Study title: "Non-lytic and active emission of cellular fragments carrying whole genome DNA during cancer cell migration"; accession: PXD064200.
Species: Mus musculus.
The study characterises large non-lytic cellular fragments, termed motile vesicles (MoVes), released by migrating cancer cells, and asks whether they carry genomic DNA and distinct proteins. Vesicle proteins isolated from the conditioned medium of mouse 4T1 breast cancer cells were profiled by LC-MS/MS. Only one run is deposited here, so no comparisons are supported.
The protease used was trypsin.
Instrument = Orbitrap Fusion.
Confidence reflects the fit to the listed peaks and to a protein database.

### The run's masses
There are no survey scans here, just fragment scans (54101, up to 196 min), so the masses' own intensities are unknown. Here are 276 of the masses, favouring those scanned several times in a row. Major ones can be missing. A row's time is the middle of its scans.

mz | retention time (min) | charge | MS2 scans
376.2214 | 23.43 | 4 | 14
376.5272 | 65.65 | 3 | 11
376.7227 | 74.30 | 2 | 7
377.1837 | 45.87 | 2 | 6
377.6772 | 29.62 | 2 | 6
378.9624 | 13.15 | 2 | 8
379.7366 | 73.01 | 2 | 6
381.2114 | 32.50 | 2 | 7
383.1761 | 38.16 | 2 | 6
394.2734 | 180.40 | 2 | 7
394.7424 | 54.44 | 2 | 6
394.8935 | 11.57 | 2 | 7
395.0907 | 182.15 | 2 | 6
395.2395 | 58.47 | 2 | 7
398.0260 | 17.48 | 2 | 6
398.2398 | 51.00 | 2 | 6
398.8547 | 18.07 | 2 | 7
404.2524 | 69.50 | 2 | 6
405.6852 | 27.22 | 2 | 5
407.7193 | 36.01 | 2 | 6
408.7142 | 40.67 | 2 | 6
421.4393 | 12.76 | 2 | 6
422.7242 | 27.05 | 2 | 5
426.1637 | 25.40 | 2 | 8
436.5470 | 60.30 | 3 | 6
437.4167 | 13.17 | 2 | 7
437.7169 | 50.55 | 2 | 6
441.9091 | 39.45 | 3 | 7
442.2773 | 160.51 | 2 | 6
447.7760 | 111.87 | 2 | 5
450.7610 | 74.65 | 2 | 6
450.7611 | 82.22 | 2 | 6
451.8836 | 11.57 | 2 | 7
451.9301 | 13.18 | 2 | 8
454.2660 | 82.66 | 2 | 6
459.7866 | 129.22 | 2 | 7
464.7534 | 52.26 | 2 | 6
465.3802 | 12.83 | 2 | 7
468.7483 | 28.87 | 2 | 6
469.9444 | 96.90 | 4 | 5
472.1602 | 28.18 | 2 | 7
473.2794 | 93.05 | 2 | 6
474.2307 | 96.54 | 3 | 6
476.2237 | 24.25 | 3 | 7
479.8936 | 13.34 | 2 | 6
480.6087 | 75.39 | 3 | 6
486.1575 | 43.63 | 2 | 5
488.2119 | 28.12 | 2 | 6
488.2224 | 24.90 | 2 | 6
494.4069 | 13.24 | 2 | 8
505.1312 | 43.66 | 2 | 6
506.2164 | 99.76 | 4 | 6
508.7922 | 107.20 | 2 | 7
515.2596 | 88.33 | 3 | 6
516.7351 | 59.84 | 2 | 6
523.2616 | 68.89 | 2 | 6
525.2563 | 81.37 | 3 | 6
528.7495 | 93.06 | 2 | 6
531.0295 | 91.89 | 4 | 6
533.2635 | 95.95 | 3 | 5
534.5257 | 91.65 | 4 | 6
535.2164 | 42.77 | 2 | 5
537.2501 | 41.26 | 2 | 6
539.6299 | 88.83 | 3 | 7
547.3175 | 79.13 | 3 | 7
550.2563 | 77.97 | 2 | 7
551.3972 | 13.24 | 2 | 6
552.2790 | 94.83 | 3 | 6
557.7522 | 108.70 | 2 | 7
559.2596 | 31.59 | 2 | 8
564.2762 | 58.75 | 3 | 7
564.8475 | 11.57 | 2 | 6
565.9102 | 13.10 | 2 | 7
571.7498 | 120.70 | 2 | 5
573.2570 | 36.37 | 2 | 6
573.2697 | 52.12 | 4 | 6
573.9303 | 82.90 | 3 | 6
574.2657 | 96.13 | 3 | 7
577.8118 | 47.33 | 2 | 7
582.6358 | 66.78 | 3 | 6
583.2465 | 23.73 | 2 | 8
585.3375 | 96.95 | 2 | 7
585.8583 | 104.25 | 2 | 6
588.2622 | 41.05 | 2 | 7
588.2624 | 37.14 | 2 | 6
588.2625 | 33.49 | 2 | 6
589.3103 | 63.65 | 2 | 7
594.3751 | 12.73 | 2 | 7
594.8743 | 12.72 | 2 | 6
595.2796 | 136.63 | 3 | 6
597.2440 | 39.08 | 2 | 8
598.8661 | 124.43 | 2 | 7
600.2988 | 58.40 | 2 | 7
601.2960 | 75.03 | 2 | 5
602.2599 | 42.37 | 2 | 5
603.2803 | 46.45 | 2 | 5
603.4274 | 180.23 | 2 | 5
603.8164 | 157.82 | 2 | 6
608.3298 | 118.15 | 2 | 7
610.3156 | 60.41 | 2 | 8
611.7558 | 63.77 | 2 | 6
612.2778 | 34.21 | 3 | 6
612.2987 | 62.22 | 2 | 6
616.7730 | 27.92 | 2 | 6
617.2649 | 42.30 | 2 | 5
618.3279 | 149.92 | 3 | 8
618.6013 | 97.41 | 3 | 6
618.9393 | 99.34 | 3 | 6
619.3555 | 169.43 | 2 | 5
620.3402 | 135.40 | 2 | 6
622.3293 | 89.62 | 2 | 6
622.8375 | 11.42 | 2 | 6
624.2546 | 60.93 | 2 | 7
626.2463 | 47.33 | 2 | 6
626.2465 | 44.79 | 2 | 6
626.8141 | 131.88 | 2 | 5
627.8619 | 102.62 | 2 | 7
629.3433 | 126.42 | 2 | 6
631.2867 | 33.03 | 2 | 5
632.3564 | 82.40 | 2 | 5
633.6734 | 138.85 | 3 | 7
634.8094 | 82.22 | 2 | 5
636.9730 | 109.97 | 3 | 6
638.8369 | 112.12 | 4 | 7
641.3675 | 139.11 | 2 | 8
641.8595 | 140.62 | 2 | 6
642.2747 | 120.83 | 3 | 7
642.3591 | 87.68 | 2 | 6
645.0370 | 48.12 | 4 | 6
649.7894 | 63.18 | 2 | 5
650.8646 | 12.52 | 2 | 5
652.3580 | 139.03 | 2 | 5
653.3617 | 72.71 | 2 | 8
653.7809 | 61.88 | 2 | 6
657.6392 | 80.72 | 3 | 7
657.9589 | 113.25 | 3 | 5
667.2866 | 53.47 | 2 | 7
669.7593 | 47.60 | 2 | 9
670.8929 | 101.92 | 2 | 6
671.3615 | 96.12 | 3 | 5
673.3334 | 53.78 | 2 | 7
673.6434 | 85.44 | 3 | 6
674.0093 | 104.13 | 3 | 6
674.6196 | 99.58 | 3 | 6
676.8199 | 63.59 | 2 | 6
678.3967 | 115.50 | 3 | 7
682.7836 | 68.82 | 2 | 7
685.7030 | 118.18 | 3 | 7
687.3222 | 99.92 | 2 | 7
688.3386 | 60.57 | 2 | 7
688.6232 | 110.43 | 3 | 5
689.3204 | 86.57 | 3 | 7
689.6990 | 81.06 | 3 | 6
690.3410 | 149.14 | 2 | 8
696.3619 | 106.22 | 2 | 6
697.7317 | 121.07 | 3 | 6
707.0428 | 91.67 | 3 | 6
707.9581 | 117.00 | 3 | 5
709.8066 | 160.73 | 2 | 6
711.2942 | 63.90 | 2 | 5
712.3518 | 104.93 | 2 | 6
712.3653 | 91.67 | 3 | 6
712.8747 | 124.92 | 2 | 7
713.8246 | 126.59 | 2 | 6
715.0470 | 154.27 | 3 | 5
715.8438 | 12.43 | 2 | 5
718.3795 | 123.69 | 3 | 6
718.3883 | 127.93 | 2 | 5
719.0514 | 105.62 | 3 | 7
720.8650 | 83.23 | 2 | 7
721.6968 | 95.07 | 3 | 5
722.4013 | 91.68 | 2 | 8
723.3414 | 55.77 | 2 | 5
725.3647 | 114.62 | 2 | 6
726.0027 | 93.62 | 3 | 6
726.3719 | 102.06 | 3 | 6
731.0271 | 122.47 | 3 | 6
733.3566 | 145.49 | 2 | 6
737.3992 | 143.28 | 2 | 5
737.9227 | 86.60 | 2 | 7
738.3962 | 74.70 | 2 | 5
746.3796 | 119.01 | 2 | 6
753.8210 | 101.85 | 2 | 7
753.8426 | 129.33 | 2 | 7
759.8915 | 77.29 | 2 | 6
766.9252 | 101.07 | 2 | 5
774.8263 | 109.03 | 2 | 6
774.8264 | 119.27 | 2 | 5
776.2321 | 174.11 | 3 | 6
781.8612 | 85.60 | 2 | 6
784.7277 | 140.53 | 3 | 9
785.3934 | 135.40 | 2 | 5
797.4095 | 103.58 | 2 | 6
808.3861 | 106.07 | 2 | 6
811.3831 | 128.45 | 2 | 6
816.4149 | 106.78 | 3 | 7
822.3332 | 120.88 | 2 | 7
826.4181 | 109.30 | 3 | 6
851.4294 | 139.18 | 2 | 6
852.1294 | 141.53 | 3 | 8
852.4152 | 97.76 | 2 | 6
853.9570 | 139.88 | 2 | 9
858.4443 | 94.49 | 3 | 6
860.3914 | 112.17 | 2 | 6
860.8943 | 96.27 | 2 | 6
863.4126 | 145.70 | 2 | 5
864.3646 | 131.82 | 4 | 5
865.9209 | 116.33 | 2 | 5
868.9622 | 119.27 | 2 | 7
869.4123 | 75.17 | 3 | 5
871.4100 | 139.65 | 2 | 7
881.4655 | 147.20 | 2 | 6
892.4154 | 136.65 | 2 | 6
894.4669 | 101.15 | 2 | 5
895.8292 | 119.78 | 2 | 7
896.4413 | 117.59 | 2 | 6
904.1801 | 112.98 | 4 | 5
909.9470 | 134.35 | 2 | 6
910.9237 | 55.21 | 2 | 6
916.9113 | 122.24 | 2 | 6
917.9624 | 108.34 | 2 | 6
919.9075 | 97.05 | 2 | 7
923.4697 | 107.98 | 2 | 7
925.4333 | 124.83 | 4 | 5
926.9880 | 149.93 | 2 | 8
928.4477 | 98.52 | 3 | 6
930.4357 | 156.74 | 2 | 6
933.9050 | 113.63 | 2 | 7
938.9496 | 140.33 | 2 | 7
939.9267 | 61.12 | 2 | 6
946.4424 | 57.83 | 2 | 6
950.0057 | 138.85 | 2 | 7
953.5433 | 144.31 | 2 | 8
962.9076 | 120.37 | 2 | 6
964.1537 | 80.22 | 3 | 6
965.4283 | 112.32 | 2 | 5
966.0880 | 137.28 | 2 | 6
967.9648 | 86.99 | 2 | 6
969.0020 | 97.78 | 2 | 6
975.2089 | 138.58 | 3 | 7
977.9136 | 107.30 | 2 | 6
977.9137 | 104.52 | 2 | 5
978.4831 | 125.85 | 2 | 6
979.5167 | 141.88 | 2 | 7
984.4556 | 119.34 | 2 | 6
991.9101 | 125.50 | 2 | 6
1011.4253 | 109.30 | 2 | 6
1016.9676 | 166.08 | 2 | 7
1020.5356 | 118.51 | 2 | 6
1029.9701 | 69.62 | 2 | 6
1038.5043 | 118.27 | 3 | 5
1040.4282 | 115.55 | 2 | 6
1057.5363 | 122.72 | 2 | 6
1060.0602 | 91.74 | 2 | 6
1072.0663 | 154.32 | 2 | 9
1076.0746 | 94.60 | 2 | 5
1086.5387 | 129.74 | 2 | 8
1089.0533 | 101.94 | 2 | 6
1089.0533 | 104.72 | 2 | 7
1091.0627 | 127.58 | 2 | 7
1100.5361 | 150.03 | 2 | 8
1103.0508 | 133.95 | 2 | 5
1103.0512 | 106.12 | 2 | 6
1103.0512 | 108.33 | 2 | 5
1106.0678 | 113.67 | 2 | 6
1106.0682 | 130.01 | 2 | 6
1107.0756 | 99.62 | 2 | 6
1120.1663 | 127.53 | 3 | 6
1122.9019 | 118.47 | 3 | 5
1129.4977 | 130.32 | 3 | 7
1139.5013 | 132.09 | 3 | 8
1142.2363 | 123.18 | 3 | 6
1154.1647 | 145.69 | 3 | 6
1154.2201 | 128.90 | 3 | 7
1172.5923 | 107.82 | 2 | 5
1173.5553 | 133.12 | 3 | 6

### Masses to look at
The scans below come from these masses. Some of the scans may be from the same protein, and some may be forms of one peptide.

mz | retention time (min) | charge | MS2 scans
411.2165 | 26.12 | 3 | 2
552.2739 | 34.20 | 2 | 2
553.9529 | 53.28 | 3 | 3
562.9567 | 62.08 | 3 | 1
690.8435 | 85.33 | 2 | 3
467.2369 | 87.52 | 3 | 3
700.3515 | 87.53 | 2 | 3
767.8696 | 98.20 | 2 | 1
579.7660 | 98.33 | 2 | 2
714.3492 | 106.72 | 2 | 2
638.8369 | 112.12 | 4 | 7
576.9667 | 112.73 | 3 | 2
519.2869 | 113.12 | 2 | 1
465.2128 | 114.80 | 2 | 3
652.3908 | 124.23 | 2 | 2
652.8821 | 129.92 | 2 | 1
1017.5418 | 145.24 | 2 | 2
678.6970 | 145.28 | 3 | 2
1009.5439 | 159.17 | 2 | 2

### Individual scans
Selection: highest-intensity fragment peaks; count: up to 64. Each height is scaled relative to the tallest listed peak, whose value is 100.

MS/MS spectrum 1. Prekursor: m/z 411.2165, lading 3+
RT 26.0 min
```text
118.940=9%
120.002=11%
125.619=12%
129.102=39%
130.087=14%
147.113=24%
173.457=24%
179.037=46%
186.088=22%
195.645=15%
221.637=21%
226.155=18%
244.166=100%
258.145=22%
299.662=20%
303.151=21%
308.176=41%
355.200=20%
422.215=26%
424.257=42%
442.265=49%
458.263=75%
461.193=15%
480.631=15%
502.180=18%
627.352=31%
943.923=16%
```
Likeliest peptide: KETVM(+15.99)GQPTPK [99%]
Source protein: Gag-Pol polyprotein (A0A7S8ZXC7)
Assignments: 244.166 -> y2; 458.263 -> b4; 442.265 -> y4; 424.257 -> y4-H2O; 129.102 -> y1-H2O; 627.352 -> y6; 147.113 -> y1; 258.145 -> b2; 186.088 -> GQ internal; 221.637 -> y4++; 303.151 -> b5++; 226.155 -> y2-H2O; 130.087 -> y1-NH3

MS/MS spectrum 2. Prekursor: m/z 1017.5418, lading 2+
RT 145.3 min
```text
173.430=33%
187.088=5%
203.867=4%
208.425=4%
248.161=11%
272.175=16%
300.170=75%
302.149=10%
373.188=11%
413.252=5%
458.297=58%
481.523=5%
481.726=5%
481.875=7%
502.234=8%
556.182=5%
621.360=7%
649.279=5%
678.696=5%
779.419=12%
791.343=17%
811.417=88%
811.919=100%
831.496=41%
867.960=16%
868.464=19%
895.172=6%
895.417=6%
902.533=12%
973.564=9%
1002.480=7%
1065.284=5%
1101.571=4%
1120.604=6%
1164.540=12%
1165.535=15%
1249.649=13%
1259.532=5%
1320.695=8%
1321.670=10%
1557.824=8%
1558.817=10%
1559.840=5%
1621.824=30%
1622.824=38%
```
Likeliest peptide: LWIPGFAEM(+15.99)AAPLYPLTK [99%]
Source protein: Gag-Pol polyprotein (A0A7S8ZXC7)
Assignments: 811.919 -> y15++ 13C; 811.417 -> y15++; 300.170 -> b2; 458.297 -> y4; 831.496 -> y7; 1622.824 -> y15 13C; 1621.824 -> y15; 868.464 -> y16++ 13C; 272.175 -> a2; 867.960 -> y16++; 1249.649 -> y11; 902.533 -> y8; 779.419 -> y15-CH4SO++; 248.161 -> y2; 373.188 -> PGFA internal; 302.149 -> PGF internal; 1558.817 -> y15-CH4SO 13C; 973.564 -> y9; 1557.824 -> y15-CH4SO; 1320.695 -> y12; 621.360 -> y5; 1120.604 -> y10; 413.252 -> b3

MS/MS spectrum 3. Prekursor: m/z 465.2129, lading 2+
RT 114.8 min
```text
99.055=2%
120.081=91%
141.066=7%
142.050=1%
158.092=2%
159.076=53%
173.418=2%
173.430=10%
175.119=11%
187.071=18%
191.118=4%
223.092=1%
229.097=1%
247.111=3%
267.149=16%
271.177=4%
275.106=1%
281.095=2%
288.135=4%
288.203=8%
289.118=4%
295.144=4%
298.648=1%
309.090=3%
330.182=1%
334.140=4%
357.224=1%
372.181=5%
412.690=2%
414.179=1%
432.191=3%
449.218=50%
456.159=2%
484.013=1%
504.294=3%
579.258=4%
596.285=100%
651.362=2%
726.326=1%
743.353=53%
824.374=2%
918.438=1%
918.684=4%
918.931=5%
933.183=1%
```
Likeliest peptide: DAFFC(+58.01)LR [99%]
Source protein: Gag-Pol polyprotein (A0A7S8ZXC7)
Assignments: 596.285 -> y4; 120.081 -> imm(F); 159.076 -> a2; 743.353 -> y5; 449.218 -> y3; 187.071 -> b2; 267.149 -> FF-CO internal; 175.119 -> y1; 288.203 -> y2; 372.181 -> y5++; 295.144 -> FF internal; 334.140 -> b3; 579.258 -> y4-NH3; 271.177 -> y2-NH3; 432.191 -> y3-NH3; 309.090 -> FC(+58.01) internal; 247.111 -> C(+58.01)L-CO internal; 456.159 -> FFC(+58.01) internal; 158.092 -> y1-NH3; 281.095 -> FC(+58.01)-CO internal; 726.326 -> y5-NH3; 298.648 -> y4++; 275.106 -> C(+58.01)L internal

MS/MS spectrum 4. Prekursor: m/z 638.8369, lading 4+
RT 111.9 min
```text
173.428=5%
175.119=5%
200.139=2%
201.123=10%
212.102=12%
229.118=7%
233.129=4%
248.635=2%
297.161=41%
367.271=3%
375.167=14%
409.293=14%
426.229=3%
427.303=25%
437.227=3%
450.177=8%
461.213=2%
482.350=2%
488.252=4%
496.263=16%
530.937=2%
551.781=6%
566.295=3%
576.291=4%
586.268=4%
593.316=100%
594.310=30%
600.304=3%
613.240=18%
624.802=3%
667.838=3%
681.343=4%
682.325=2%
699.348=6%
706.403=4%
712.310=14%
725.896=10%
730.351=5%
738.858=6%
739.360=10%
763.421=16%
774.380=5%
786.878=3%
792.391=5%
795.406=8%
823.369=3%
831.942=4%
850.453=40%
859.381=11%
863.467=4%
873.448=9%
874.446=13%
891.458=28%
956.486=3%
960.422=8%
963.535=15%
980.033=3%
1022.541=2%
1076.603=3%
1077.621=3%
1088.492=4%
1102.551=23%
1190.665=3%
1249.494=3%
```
Likeliest peptide: VEDIHPTVPNPYNLLSGLPPSHR [99%]
Source protein: Gag-Pol polyprotein (A0A7S8ZXC7)
Assignments: 593.316 -> y5; 297.161 -> y5++; 850.453 -> y8; 891.458 -> b8; 1102.551 -> b10; 763.421 -> y7; 496.263 -> y4; 963.535 -> y9; 375.167 -> NPY internal; 212.102 -> PN internal; 201.123 -> a2; 725.896 -> y13++; 739.360 -> b13++ 13C; 873.448 -> b8-H2O; 795.406 -> b14++; 229.118 -> b2; 699.348 -> PNPYNL internal; 551.781 -> b10++; 738.858 -> b13++; 792.391 -> b7; 175.119 -> y1; 774.380 -> b7-H2O; 730.351 -> b13-NH3++; 706.403 -> y6; 863.467 -> a8; 488.252 -> PYNL internal; 576.291 -> y5-NH3; 600.304 -> b11++; 786.878 -> b14-NH3++; 980.033 -> y18++; 1190.665 -> y11; 437.227 -> b8-H2O++; 248.635 -> y4++

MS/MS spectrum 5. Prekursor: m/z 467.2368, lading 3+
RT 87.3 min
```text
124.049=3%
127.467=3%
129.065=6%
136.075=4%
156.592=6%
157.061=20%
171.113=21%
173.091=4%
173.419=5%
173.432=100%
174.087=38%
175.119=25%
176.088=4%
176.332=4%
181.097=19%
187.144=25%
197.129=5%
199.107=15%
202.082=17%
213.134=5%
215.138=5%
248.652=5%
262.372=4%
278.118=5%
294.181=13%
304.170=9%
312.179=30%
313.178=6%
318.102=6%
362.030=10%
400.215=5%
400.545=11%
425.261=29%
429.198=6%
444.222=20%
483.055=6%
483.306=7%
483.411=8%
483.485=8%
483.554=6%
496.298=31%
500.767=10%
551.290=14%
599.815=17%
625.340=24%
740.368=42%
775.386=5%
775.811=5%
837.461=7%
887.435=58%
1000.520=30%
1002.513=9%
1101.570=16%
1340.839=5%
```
Likeliest peptide: NSPTLFDEALHR [99%]
Source protein: Gag-Pol polyprotein (A0A7S8ZXC7)
Assignments: 887.435 -> y7; 740.368 -> y6; 174.087 -> a2; 496.298 -> y4; 1000.520 -> y8; 312.179 -> y2; 425.261 -> y3; 175.119 -> y1; 187.144 -> TL-CO internal; 625.340 -> y5; 171.113 -> PT-CO internal; 444.222 -> y7++; 181.097 -> PT-H2O internal; 202.082 -> b2; 599.815 -> y10++; 1101.570 -> y9; 199.107 -> PT internal; 551.290 -> y9++; 500.767 -> y8++; 304.170 -> y5-H2O++; 156.592 -> y2++; 313.178 -> y5++; 429.198 -> DEAL internal; 213.134 -> y3++; 248.652 -> y4++; 400.215 -> y10+++; 215.138 -> TL internal; 197.129 -> TL-H2O internal

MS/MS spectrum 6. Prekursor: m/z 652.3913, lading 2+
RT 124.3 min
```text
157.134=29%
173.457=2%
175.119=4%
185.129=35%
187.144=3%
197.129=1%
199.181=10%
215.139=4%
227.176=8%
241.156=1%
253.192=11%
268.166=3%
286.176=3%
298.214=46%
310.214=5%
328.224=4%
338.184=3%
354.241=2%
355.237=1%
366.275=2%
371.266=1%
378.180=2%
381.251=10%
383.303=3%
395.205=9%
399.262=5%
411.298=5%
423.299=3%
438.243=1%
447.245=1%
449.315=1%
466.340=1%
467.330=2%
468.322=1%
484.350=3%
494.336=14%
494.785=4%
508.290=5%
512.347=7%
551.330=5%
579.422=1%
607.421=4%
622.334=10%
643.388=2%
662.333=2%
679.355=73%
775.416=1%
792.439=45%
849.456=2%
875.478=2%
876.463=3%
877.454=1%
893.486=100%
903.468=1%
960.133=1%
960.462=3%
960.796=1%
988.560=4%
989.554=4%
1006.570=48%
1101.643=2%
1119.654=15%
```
Likeliest peptide: ALLLTLGNLGYR [99%]
Source protein: Gag-Pol polyprotein (A0A7S8ZXC7)
Assignments: 893.486 -> y8; 679.355 -> y6; 1006.570 -> y9; 298.214 -> b3; 792.439 -> y7; 185.129 -> b2; 157.134 -> a2; 1119.654 -> y10; 494.336 -> b5-H2O; 199.181 -> LL-CO internal; 622.334 -> y5; 395.205 -> y3; 227.176 -> LL internal; 512.347 -> b5; 310.214 -> LLT-H2O internal; 551.330 -> y10-H2O++; 411.298 -> b4; 508.290 -> y4; 328.224 -> LLT internal; 175.119 -> y1; 989.554 -> y9-H2O 13C; 988.560 -> y9-H2O; 607.421 -> b6-H2O; 494.785 -> y9-H2O++; 215.139 -> LT internal; 383.303 -> a4; 338.184 -> y2; 876.463 -> y8-NH3; 187.144 -> LT-CO internal; 484.350 -> a5; 643.388 -> p-H2O++; 875.478 -> y8-H2O; 662.333 -> y6-NH3; 1101.643 -> y10-H2O; 378.180 -> y3-NH3; 447.245 -> y8++; 775.416 -> y7-NH3; 438.243 -> y8-H2O++; 197.129 -> LT-H2O internal

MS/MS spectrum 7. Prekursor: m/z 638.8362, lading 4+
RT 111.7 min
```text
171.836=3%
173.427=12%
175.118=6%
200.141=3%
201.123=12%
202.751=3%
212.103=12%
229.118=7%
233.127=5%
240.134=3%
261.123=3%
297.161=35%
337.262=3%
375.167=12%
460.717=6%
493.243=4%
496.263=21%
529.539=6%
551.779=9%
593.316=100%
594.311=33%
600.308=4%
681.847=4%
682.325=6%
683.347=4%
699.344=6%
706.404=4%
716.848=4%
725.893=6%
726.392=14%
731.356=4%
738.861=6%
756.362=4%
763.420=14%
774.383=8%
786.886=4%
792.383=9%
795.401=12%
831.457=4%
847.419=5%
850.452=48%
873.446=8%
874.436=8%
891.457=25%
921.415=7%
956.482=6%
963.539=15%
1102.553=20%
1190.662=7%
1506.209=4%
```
The same precursor as scan 4 and at about the same time. Shared peaks include that scan's y5, y5++, y6, y7, y8, y9, y11 and y13++.
Likeliest peptide: VEDIHPTVPNPYNLLSGLPPSHR [99%]
Source protein: Gag-Pol polyprotein (A0A7S8ZXC7)
Assignments: 593.316 -> y5; 850.452 -> y8; 297.161 -> y5++; 891.457 -> b8; 496.263 -> y4; 1102.553 -> b10; 963.539 -> y9; 763.420 -> y7; 795.401 -> b14++; 201.123 -> a2; 375.167 -> NPY internal; 212.103 -> PN internal; 792.383 -> b7; 551.779 -> b10++; 873.446 -> b8-H2O; 774.383 -> b7-H2O; 1190.662 -> y11; 229.118 -> b2; 738.861 -> b13++; 725.893 -> y13++; 699.344 -> PNPYNL internal; 175.118 -> y1; 233.127 -> PY-CO internal; 706.404 -> y6; 786.886 -> b14-NH3++; 600.308 -> b11++; 261.123 -> PY internal

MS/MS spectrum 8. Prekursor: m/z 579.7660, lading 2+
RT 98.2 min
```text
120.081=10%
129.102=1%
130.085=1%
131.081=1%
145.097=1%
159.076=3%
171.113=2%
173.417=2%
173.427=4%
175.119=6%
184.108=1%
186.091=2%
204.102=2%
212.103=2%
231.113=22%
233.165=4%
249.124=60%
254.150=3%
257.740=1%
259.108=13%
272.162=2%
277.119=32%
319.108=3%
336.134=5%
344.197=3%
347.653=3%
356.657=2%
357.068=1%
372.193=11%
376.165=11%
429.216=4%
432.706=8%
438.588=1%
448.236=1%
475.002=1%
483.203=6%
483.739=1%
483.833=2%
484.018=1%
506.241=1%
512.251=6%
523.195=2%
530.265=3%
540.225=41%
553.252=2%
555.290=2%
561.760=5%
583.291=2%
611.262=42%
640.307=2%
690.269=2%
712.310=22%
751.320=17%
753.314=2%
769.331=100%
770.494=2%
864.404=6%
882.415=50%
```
Likeliest peptide: EFLGTAGFC(+58.01)R [99%]
Source protein: Gag-Pol polyprotein (A0A7S8ZXC7)
Assignments: 769.331 -> y7; 249.124 -> a2; 882.415 -> y8; 611.262 -> y5; 540.225 -> y4; 277.119 -> b2; 712.310 -> y6; 751.320 -> y7-H2O; 259.108 -> b2-H2O; 376.165 -> y7-H2O++; 372.193 -> b3-H2O; 120.081 -> imm(F); 432.706 -> y8-H2O++; 175.119 -> y1; 864.404 -> y8-H2O; 483.203 -> y3; 336.134 -> y2; 429.216 -> b4-H2O; 319.108 -> y2-NH3; 159.076 -> GT internal; 530.265 -> b5-H2O; 347.653 -> y6-H2O++; 254.150 -> LGT-H2O internal; 272.162 -> LGT internal; 356.657 -> y6++; 523.195 -> y4-NH3; 171.113 -> LG internal; 506.241 -> y9-H2O++; 131.081 -> GT-CO internal

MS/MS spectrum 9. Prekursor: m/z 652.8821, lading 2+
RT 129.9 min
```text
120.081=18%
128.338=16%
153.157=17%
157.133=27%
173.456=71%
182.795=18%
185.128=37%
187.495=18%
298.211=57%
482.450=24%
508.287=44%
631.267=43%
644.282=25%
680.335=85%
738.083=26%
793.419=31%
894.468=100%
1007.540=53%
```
Compared with scan 6, this peptide measures about 0.98 Da heavier. The peaks in common include scan 6's b2, b3 and y4. Shifted by that mass: that scan's y6 to 680.335, y7 to 793.419, y8 to 894.468, y9 to 1007.540.
Likeliest peptide: ALLLTLGN(+0.98)LGYR [98%]
Source protein: Gag-Pol polyprotein (A0A7S8ZXC7)
Assignments: 894.468 -> y8; 680.335 -> y6; 298.211 -> b3; 1007.540 -> y9; 508.287 -> y4; 185.128 -> b2; 793.419 -> y7; 157.133 -> a2

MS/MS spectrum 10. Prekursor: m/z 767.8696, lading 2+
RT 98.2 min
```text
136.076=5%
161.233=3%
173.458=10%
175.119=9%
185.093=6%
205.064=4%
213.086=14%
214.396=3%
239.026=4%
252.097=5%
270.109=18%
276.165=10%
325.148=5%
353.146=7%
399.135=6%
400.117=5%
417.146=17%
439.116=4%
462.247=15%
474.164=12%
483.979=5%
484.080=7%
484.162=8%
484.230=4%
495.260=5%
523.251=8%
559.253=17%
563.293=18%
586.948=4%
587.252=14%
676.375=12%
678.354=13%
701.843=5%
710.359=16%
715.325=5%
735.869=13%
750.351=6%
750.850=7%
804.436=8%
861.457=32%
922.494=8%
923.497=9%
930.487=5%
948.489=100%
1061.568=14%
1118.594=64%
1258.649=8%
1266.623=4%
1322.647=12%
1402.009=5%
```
Likeliest peptide: DPGM(+15.99)GISGQLTWTR [99%]
Source protein: Gag-Pol polyprotein (A0A7S8ZXC7)
Assignments: 948.489 -> y8; 1118.594 -> y10; 861.457 -> y7; 563.293 -> y4; 270.109 -> b3; 559.253 -> a6; 417.146 -> b4; 710.359 -> y13++; 462.247 -> y3; 1061.568 -> y9; 213.086 -> b2; 587.252 -> b6; 735.869 -> p-CH4SO++; 678.354 -> y13-CH4SO++; 676.375 -> y5; 1322.647 -> y12; 474.164 -> b5; 276.165 -> y2; 175.119 -> y1; 523.251 -> b6-CH4SO; 804.436 -> y6; 1258.649 -> y12-CH4SO; 353.146 -> b4-CH4SO; 185.093 -> a2; 399.135 -> b4-H2O; 701.843 -> y13-NH3++; 252.097 -> b3-H2O; 930.487 -> y8-H2O; 205.064 -> GM(+15.99) internal

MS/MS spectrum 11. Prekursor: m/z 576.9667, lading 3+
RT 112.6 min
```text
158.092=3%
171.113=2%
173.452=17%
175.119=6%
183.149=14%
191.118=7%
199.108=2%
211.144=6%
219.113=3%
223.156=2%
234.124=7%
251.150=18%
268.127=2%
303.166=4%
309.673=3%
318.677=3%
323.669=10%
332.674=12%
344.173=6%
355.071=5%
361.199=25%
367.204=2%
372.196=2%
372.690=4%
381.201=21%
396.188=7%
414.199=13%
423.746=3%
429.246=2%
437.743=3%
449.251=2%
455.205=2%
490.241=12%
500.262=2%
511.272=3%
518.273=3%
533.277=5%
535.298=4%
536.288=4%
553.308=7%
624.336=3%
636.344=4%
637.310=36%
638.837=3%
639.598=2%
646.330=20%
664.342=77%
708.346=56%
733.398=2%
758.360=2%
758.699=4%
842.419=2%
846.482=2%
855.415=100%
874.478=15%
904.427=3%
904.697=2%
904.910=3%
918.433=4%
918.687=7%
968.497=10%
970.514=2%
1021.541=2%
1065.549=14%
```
Likeliest peptide: LHPTSQPLFAFEWR [99%]
Source protein: Gag-Pol polyprotein (A0A7S8ZXC7)
Assignments: 855.415 -> y6; 664.342 -> b6; 708.346 -> y5; 637.310 -> y4; 361.199 -> y2; 381.201 -> b7++; 646.330 -> b6-H2O; 251.150 -> b2; 874.478 -> b8; 183.149 -> PL-CO internal; 1065.549 -> y8; 414.199 -> PTSQ internal; 490.241 -> y3; 332.674 -> b6++; 323.669 -> b6-H2O++; 968.497 -> y7; 191.118 -> FA-CO internal; 344.173 -> y2-NH3; 211.144 -> PL internal; 175.119 -> y1; 533.277 -> y8++; 536.288 -> b5; 372.690 -> b7-NH3++; 636.344 -> a6; 437.743 -> b8++; 518.273 -> b5-H2O; 624.336 -> PTSQPL internal; 158.092 -> y1-NH3; 511.272 -> b9++; 219.113 -> FA internal; 223.156 -> a2; 199.108 -> PT internal; 449.251 -> b4; 171.113 -> PT-CO internal; 372.196 -> b7-H2O++; 846.482 -> a8; 1021.541 -> b9; 429.246 -> PLFA internal

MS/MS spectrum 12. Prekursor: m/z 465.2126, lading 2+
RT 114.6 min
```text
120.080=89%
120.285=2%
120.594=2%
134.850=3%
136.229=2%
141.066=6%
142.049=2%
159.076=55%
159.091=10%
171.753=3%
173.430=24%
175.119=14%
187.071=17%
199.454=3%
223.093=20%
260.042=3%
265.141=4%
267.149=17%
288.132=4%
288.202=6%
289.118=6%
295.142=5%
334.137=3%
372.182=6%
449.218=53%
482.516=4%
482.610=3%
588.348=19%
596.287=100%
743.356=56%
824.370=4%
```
Same precursor as scan 3 and at about the same time. Shared peaks include scan 3's b2, b3, y1, y2, y3, y4, y5 and y5++.
Likeliest peptide: DAFFC(+58.01)LR [98%]
Source protein: Gag-Pol polyprotein (A0A7S8ZXC7)
Assignments: 596.287 -> y4; 120.080 -> imm(F); 743.356 -> y5; 159.076 -> a2; 449.218 -> y3; 267.149 -> FF-CO internal; 187.071 -> b2; 175.119 -> y1; 372.182 -> y5++; 288.202 -> y2; 295.142 -> FF internal; 334.137 -> b3

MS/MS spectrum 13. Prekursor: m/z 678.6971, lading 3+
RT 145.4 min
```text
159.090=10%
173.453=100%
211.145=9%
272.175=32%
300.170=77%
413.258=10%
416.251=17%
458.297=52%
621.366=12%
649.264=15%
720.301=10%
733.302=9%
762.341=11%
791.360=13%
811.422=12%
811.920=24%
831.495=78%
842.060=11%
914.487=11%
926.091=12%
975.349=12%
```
Same neutral mass as scan 2, at another charge and at about the same time. Recurring here: that scan's b2, b3, y4, y5, y7 and y15++.
Likeliest peptide: LWIPGFAEM(+15.99)AAPLYPLTK [90%]
Source protein: Gag-Pol polyprotein (A0A7S8ZXC7)
Assignments: 831.495 -> y7; 300.170 -> b2; 458.297 -> y4; 272.175 -> a2; 416.251 -> y7++; 649.264 -> PGFAEM(+15.99) internal; 811.422 -> y15++; 621.366 -> y5; 914.487 -> b8; 413.258 -> b3; 159.090 -> imm(W); 211.145 -> IP internal

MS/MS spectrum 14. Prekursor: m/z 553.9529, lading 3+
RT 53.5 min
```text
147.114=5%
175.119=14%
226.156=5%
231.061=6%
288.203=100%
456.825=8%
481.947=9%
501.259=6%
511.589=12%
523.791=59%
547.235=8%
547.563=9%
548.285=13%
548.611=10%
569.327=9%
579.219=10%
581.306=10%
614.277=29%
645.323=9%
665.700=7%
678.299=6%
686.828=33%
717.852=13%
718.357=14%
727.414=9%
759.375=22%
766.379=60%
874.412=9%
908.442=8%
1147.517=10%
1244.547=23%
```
Likeliest peptide: KPGTN(+0.98)DYRPVQDLR [95%]
Source protein: Gag-Pol polyprotein (A0A7S8ZXC7)
Assignments: 288.203 -> y2; 766.379 -> y13++; 523.791 -> y8++; 686.828 -> b12++; 614.277 -> b6; 718.357 -> y12++ 13C; 175.119 -> y1; 717.852 -> y12++; 581.306 -> y9++; 727.414 -> y6; 231.061 -> N(+0.98)D internal; 226.156 -> b2

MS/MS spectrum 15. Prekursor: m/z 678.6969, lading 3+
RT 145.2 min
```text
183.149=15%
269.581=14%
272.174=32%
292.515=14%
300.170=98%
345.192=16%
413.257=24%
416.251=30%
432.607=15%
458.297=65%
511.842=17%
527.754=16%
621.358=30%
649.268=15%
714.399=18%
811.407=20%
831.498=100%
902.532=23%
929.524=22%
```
Same neutral mass as scan 2, at another charge and at about the same time. Shared peaks include scan 2's b2, b3, y4, y5, y7, y8 and y15++.
Likeliest peptide: LWIPGFAEM(+15.99)AAPLYPLTK [90%]
Source protein: Gag-Pol polyprotein (A0A7S8ZXC7)
Assignments: 831.498 -> y7; 300.170 -> b2; 458.297 -> y4; 272.174 -> a2; 621.358 -> y5; 416.251 -> y7++; 413.257 -> b3; 902.532 -> y8; 811.407 -> y15++; 714.399 -> b6; 649.268 -> PGFAEM(+15.99) internal

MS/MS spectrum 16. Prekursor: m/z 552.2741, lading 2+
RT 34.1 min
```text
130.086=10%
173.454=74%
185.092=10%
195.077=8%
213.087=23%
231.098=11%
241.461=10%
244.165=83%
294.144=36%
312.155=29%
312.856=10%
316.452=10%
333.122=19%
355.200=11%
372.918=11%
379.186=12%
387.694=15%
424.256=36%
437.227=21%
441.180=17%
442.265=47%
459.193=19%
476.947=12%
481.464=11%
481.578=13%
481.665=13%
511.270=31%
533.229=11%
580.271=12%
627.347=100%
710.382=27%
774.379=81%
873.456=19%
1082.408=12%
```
Compared with scan 1, this peptide measures about 128.09 Da lighter. Recurring here: that scan's y2, y4 and y6.
Likeliest peptide: ETVM(+15.99)GQPTPK [99%]
Source protein: Gag-Pol polyprotein (A0A7S8ZXC7)
Assignments: 627.347 -> y6; 244.165 -> y2; 774.379 -> y7; 442.265 -> y4; 424.256 -> y4-H2O; 312.155 -> b3-H2O; 710.382 -> y7-CH4SO; 213.087 -> b2-H2O; 437.227 -> y8++; 333.122 -> M(+15.99)GQ internal; 459.193 -> b4-H2O; 873.456 -> y8; 387.694 -> y7++; 379.186 -> y7-NH3++; 231.098 -> b2; 130.086 -> y1-NH3

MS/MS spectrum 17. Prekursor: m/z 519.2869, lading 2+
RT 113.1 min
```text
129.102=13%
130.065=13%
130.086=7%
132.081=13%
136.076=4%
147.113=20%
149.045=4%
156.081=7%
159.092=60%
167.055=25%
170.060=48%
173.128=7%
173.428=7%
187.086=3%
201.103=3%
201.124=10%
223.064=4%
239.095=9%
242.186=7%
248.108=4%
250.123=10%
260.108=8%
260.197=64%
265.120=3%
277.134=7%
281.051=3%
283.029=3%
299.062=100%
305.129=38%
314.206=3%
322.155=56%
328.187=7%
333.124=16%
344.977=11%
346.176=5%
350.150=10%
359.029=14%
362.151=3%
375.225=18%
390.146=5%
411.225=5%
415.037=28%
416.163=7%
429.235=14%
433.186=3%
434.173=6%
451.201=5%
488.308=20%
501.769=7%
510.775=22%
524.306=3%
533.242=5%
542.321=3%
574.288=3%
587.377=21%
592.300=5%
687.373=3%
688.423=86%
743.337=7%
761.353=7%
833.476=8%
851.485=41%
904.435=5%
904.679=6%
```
Likeliest peptide: WYTVLDLK [99%]
Source protein: Gag-Pol polyprotein (A0A7S8ZXC7)
Assignments: 688.423 -> y6; 260.197 -> y2; 159.092 -> imm(W); 322.155 -> a2; 851.485 -> y7; 510.775 -> p-NH3++; 587.377 -> y5; 488.308 -> y4; 147.113 -> y1; 375.225 -> y3; 429.235 -> TVLD internal; 129.102 -> y1-H2O; 201.124 -> TV internal; 350.150 -> b2; 833.476 -> y7-H2O; 130.086 -> y1-NH3; 173.128 -> TV-CO internal; 328.187 -> VLD internal; 242.186 -> y2-H2O; 451.201 -> b3; 136.076 -> imm(Y); 433.186 -> b3-H2O; 265.120 -> YT internal; 314.206 -> TVL internal

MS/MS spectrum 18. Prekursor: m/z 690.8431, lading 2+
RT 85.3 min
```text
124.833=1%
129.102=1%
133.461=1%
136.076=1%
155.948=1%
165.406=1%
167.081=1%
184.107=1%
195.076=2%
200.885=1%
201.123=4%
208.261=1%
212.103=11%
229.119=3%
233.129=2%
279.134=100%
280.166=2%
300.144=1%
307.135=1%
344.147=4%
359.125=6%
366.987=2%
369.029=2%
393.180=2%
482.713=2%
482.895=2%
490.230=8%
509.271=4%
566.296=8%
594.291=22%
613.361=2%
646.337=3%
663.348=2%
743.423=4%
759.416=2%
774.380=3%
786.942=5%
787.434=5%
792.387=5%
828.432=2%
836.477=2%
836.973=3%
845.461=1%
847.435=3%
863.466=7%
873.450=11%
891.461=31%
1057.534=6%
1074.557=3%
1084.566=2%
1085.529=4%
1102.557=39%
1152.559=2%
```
Against scan 7, the neutral mass is about 1171.64 Da lighter. Recurring here: scan 7's b2, b7, b8 and b10.
Likeliest peptide: VEDIHPTVPNPY [99%]
Source protein: Gag-Pol polyprotein (A0A7S8ZXC7)
Assignments: 279.134 -> y2; 1102.557 -> b10; 891.461 -> b8; 594.291 -> b5; 873.450 -> b8-H2O; 212.103 -> PN internal; 566.296 -> a5; 490.230 -> y4; 863.466 -> a8; 792.387 -> b7; 509.271 -> PTVPN internal; 344.147 -> b3; 201.123 -> a2; 1085.529 -> b10-NH3; 774.380 -> b7-H2O; 229.119 -> b2; 1074.557 -> a10; 393.180 -> y3; 1152.559 -> y10; 184.107 -> PN-CO internal; 136.076 -> imm(Y)

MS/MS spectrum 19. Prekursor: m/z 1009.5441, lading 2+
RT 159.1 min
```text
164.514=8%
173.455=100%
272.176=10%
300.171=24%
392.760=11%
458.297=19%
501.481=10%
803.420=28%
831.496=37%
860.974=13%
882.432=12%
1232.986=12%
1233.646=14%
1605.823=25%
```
Relative to scan 15, this peptide measures about 16.00 Da lighter. The peaks in common include that scan's b2, y4 and y7. Shifted by that mass, divided by the ion's charge: scan 15's y15++ to 803.420.
Likeliest peptide: LWIPGFAEMAAPLYPLTK [90%]
Source protein: Gag-Pol polyprotein (A0A7S8ZXC7)
Assignments: 831.496 -> y7; 803.420 -> y15++; 1605.823 -> y15; 300.171 -> b2; 458.297 -> y4; 1233.646 -> y11; 272.176 -> a2

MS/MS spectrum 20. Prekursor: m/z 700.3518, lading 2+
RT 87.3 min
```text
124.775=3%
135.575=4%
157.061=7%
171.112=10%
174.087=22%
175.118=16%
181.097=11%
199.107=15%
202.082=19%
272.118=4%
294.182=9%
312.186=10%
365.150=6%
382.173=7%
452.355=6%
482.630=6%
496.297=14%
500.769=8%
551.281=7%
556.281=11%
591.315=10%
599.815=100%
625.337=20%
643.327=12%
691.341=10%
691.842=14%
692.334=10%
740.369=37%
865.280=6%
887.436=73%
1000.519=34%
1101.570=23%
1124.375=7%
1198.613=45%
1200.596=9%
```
Same neutral mass as scan 5, at another charge and at about the same time. Recurring here: that scan's y5, y6, y7, y8, y8++, y9, y9++ and y10++.
Likeliest peptide: NSPTLFDEALHR [99%]
Source protein: Gag-Pol polyprotein (A0A7S8ZXC7)
Assignments: 599.815 -> y10++; 887.436 -> y7; 1198.613 -> y10; 740.369 -> y6; 1000.519 -> y8; 1101.570 -> y9; 174.087 -> a2; 625.337 -> y5; 202.082 -> b2; 175.118 -> y1; 199.107 -> PT internal; 691.842 -> p-NH3++; 496.297 -> y4; 643.327 -> y11++; 181.097 -> PT-H2O internal; 171.112 -> PT-CO internal; 691.341 -> p-H2O++; 500.769 -> y8++; 551.281 -> y9++; 382.173 -> b4-H2O

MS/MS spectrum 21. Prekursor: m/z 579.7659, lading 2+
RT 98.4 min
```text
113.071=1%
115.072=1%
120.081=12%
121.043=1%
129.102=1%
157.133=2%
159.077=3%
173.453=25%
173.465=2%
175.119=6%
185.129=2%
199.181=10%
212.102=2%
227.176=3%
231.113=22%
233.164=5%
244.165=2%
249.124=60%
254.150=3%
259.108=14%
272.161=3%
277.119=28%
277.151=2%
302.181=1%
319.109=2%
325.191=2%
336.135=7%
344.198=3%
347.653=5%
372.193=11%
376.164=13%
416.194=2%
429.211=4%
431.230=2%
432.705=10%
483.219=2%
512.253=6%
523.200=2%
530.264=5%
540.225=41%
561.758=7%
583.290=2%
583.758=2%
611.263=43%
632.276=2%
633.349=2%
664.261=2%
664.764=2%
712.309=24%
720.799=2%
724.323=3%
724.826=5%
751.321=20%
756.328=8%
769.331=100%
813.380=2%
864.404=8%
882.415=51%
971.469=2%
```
The same precursor as scan 8 and at about the same time. Recurring here: that scan's b2, y1, y2, y4, y5, y6, y7 and y8.
Likeliest peptide: EFLGTAGFC(+58.01)R [99%]
Source protein: Gag-Pol polyprotein (A0A7S8ZXC7)
Assignments: 769.331 -> y7; 249.124 -> a2; 882.415 -> y8; 611.263 -> y5; 540.225 -> y4; 277.119 -> b2; 712.309 -> y6; 751.321 -> y7-H2O; 259.108 -> b2-H2O; 376.164 -> y7-H2O++; 120.081 -> imm(F); 372.193 -> b3-H2O; 432.705 -> y8-H2O++; 864.404 -> y8-H2O; 336.135 -> y2; 175.119 -> y1; 347.653 -> y6-H2O++; 530.264 -> b5-H2O; 429.211 -> b4-H2O; 254.150 -> LGT-H2O internal; 272.161 -> LGT internal; 159.077 -> GT internal; 319.109 -> y2-NH3; 523.200 -> y4-NH3

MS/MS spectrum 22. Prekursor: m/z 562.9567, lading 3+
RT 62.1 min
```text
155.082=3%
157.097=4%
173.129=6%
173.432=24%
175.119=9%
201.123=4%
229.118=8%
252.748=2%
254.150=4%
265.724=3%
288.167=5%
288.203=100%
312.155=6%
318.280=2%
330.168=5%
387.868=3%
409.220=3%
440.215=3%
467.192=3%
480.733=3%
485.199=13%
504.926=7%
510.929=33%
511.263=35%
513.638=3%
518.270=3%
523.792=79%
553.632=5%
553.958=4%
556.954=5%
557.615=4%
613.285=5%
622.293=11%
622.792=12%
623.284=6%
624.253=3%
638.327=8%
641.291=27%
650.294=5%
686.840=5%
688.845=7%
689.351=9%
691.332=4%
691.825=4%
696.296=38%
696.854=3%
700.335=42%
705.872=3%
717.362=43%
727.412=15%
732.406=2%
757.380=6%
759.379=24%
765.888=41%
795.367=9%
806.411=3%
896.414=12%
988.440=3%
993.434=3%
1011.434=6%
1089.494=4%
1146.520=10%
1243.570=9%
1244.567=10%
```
Relative to scan 14, the neutral mass is about 27.01 Da heavier. The peaks in common include that scan's y1, y2, y6 and y8++. Moved by the same mass, divided by the ion's charge: scan 14's b6 to 641.291, b12++ to 700.335.
Likeliest peptide: (+27.99)-KPGTNDYRPVQDLR [85%]
Source protein: Gag-Pol polyprotein (A0A7S8ZXC7)
Assignments: 288.203 -> y2; 523.792 -> y8++; 717.362 -> y12++; 700.335 -> b12++; 765.888 -> y13++; 511.263 -> y13+++ 13C; 510.929 -> y13+++; 641.291 -> b6; 727.412 -> y6; 485.199 -> PGTND internal; 689.351 -> y11++ 13C; 175.119 -> y1; 638.327 -> y10++; 229.118 -> DL internal; 688.845 -> y11++; 757.380 -> y13-NH3++; 623.284 -> b6-H2O; 556.954 -> p-H2O+++; 157.097 -> b1; 691.825 -> b12-NH3++; 254.150 -> b2; 201.123 -> DL-CO internal; 691.332 -> b12-H2O++; 155.082 -> PG internal; 480.733 -> b8++; 440.215 -> PVQD internal

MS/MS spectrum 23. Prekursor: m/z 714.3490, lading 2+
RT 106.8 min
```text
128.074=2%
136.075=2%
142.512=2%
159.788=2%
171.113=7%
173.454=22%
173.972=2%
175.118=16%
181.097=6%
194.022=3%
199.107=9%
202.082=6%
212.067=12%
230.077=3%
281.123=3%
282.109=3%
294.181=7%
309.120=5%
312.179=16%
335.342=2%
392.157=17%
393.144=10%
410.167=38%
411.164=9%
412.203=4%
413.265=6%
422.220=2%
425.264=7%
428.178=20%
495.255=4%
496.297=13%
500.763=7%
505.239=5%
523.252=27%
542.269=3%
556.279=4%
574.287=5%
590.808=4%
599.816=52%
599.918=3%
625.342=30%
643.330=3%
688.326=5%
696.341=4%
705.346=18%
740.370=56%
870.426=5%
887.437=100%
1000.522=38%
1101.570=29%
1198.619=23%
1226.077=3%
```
Compared with scan 20, the neutral mass is about 27.99 Da heavier. Shared peaks include scan 20's y6, y7, y8, y8++, y9, y10, y10++ and y11++. Shifted by that mass: scan 20's b2 to 230.077.
Likeliest peptide: (+27.99)-NSPTLFDEALHR [90%]
Source protein: Gag-Pol polyprotein (A0A7S8ZXC7)
Assignments: 887.437 -> y7; 740.370 -> y6; 599.816 -> y10++; 410.167 -> b4-H2O; 1000.522 -> y8; 625.342 -> y5; 1101.570 -> y9; 523.252 -> b5-H2O; 1198.619 -> y10; 428.178 -> b4; 705.346 -> p-H2O++; 175.118 -> y1; 312.179 -> y2; 496.297 -> y4; 212.067 -> b2-H2O; 199.107 -> PT internal; 171.113 -> PT-CO internal; 500.763 -> y8++; 425.264 -> y3; 181.097 -> PT-H2O internal; 202.082 -> a2; 309.120 -> b3-H2O; 574.287 -> PTLFD internal; 688.326 -> b6; 590.808 -> y10-H2O++; 230.077 -> b2; 643.330 -> y11++

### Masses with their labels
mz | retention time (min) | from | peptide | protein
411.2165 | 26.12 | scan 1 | KETVM(+15.99)GQPTPK | Gag-Pol polyprotein (A0A7S8ZXC7)
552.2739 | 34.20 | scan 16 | ETVM(+15.99)GQPTPK | Gag-Pol polyprotein (A0A7S8ZXC7)
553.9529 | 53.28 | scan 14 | KPGTN(+0.98)DYRPVQDLR | Gag-Pol polyprotein (A0A7S8ZXC7)
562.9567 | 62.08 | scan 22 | (+27.99)-KPGTNDYRPVQDLR | Gag-Pol polyprotein (A0A7S8ZXC7)
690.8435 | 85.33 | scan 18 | VEDIHPTVPNPY | Gag-Pol polyprotein (A0A7S8ZXC7)
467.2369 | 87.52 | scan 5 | NSPTLFDEALHR | Gag-Pol polyprotein (A0A7S8ZXC7)
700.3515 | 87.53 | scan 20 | NSPTLFDEALHR | Gag-Pol polyprotein (A0A7S8ZXC7)
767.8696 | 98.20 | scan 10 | DPGM(+15.99)GISGQLTWTR | Gag-Pol polyprotein (A0A7S8ZXC7)
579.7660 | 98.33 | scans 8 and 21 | EFLGTAGFC(+58.01)R | Gag-Pol polyprotein (A0A7S8ZXC7)
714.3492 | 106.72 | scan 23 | (+27.99)-NSPTLFDEALHR | Gag-Pol polyprotein (A0A7S8ZXC7)
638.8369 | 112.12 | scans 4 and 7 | VEDIHPTVPNPYNLLSGLPPSHR | Gag-Pol polyprotein (A0A7S8ZXC7)
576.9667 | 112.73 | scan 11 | LHPTSQPLFAFEWR | Gag-Pol polyprotein (A0A7S8ZXC7)
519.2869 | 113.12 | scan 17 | WYTVLDLK | Gag-Pol polyprotein (A0A7S8ZXC7)
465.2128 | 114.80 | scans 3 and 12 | DAFFC(+58.01)LR | Gag-Pol polyprotein (A0A7S8ZXC7)
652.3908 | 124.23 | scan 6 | ALLLTLGNLGYR | Gag-Pol polyprotein (A0A7S8ZXC7)
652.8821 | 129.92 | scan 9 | ALLLTLGN(+0.98)LGYR | Gag-Pol polyprotein (A0A7S8ZXC7)
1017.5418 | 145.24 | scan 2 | LWIPGFAEM(+15.99)AAPLYPLTK | Gag-Pol polyprotein (A0A7S8ZXC7)
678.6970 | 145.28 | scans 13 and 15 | LWIPGFAEM(+15.99)AAPLYPLTK | Gag-Pol polyprotein (A0A7S8ZXC7)
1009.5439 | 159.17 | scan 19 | LWIPGFAEMAAPLYPLTK | Gag-Pol polyprotein (A0A7S8ZXC7)

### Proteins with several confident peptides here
- Scans 1, 2, 3, 4, 5, 6, 7, 8, 9, 10, 11, 12, 13, 14, 15, 16, 17, 18, 19, 20, 21, 22 and 23: 13 peptides of Gag-Pol polyprotein (A0A7S8ZXC7). These scans cover residues 761-774, 780-845, 852-863, 900-911, 943-953 and 960-987 of its 1734 residues.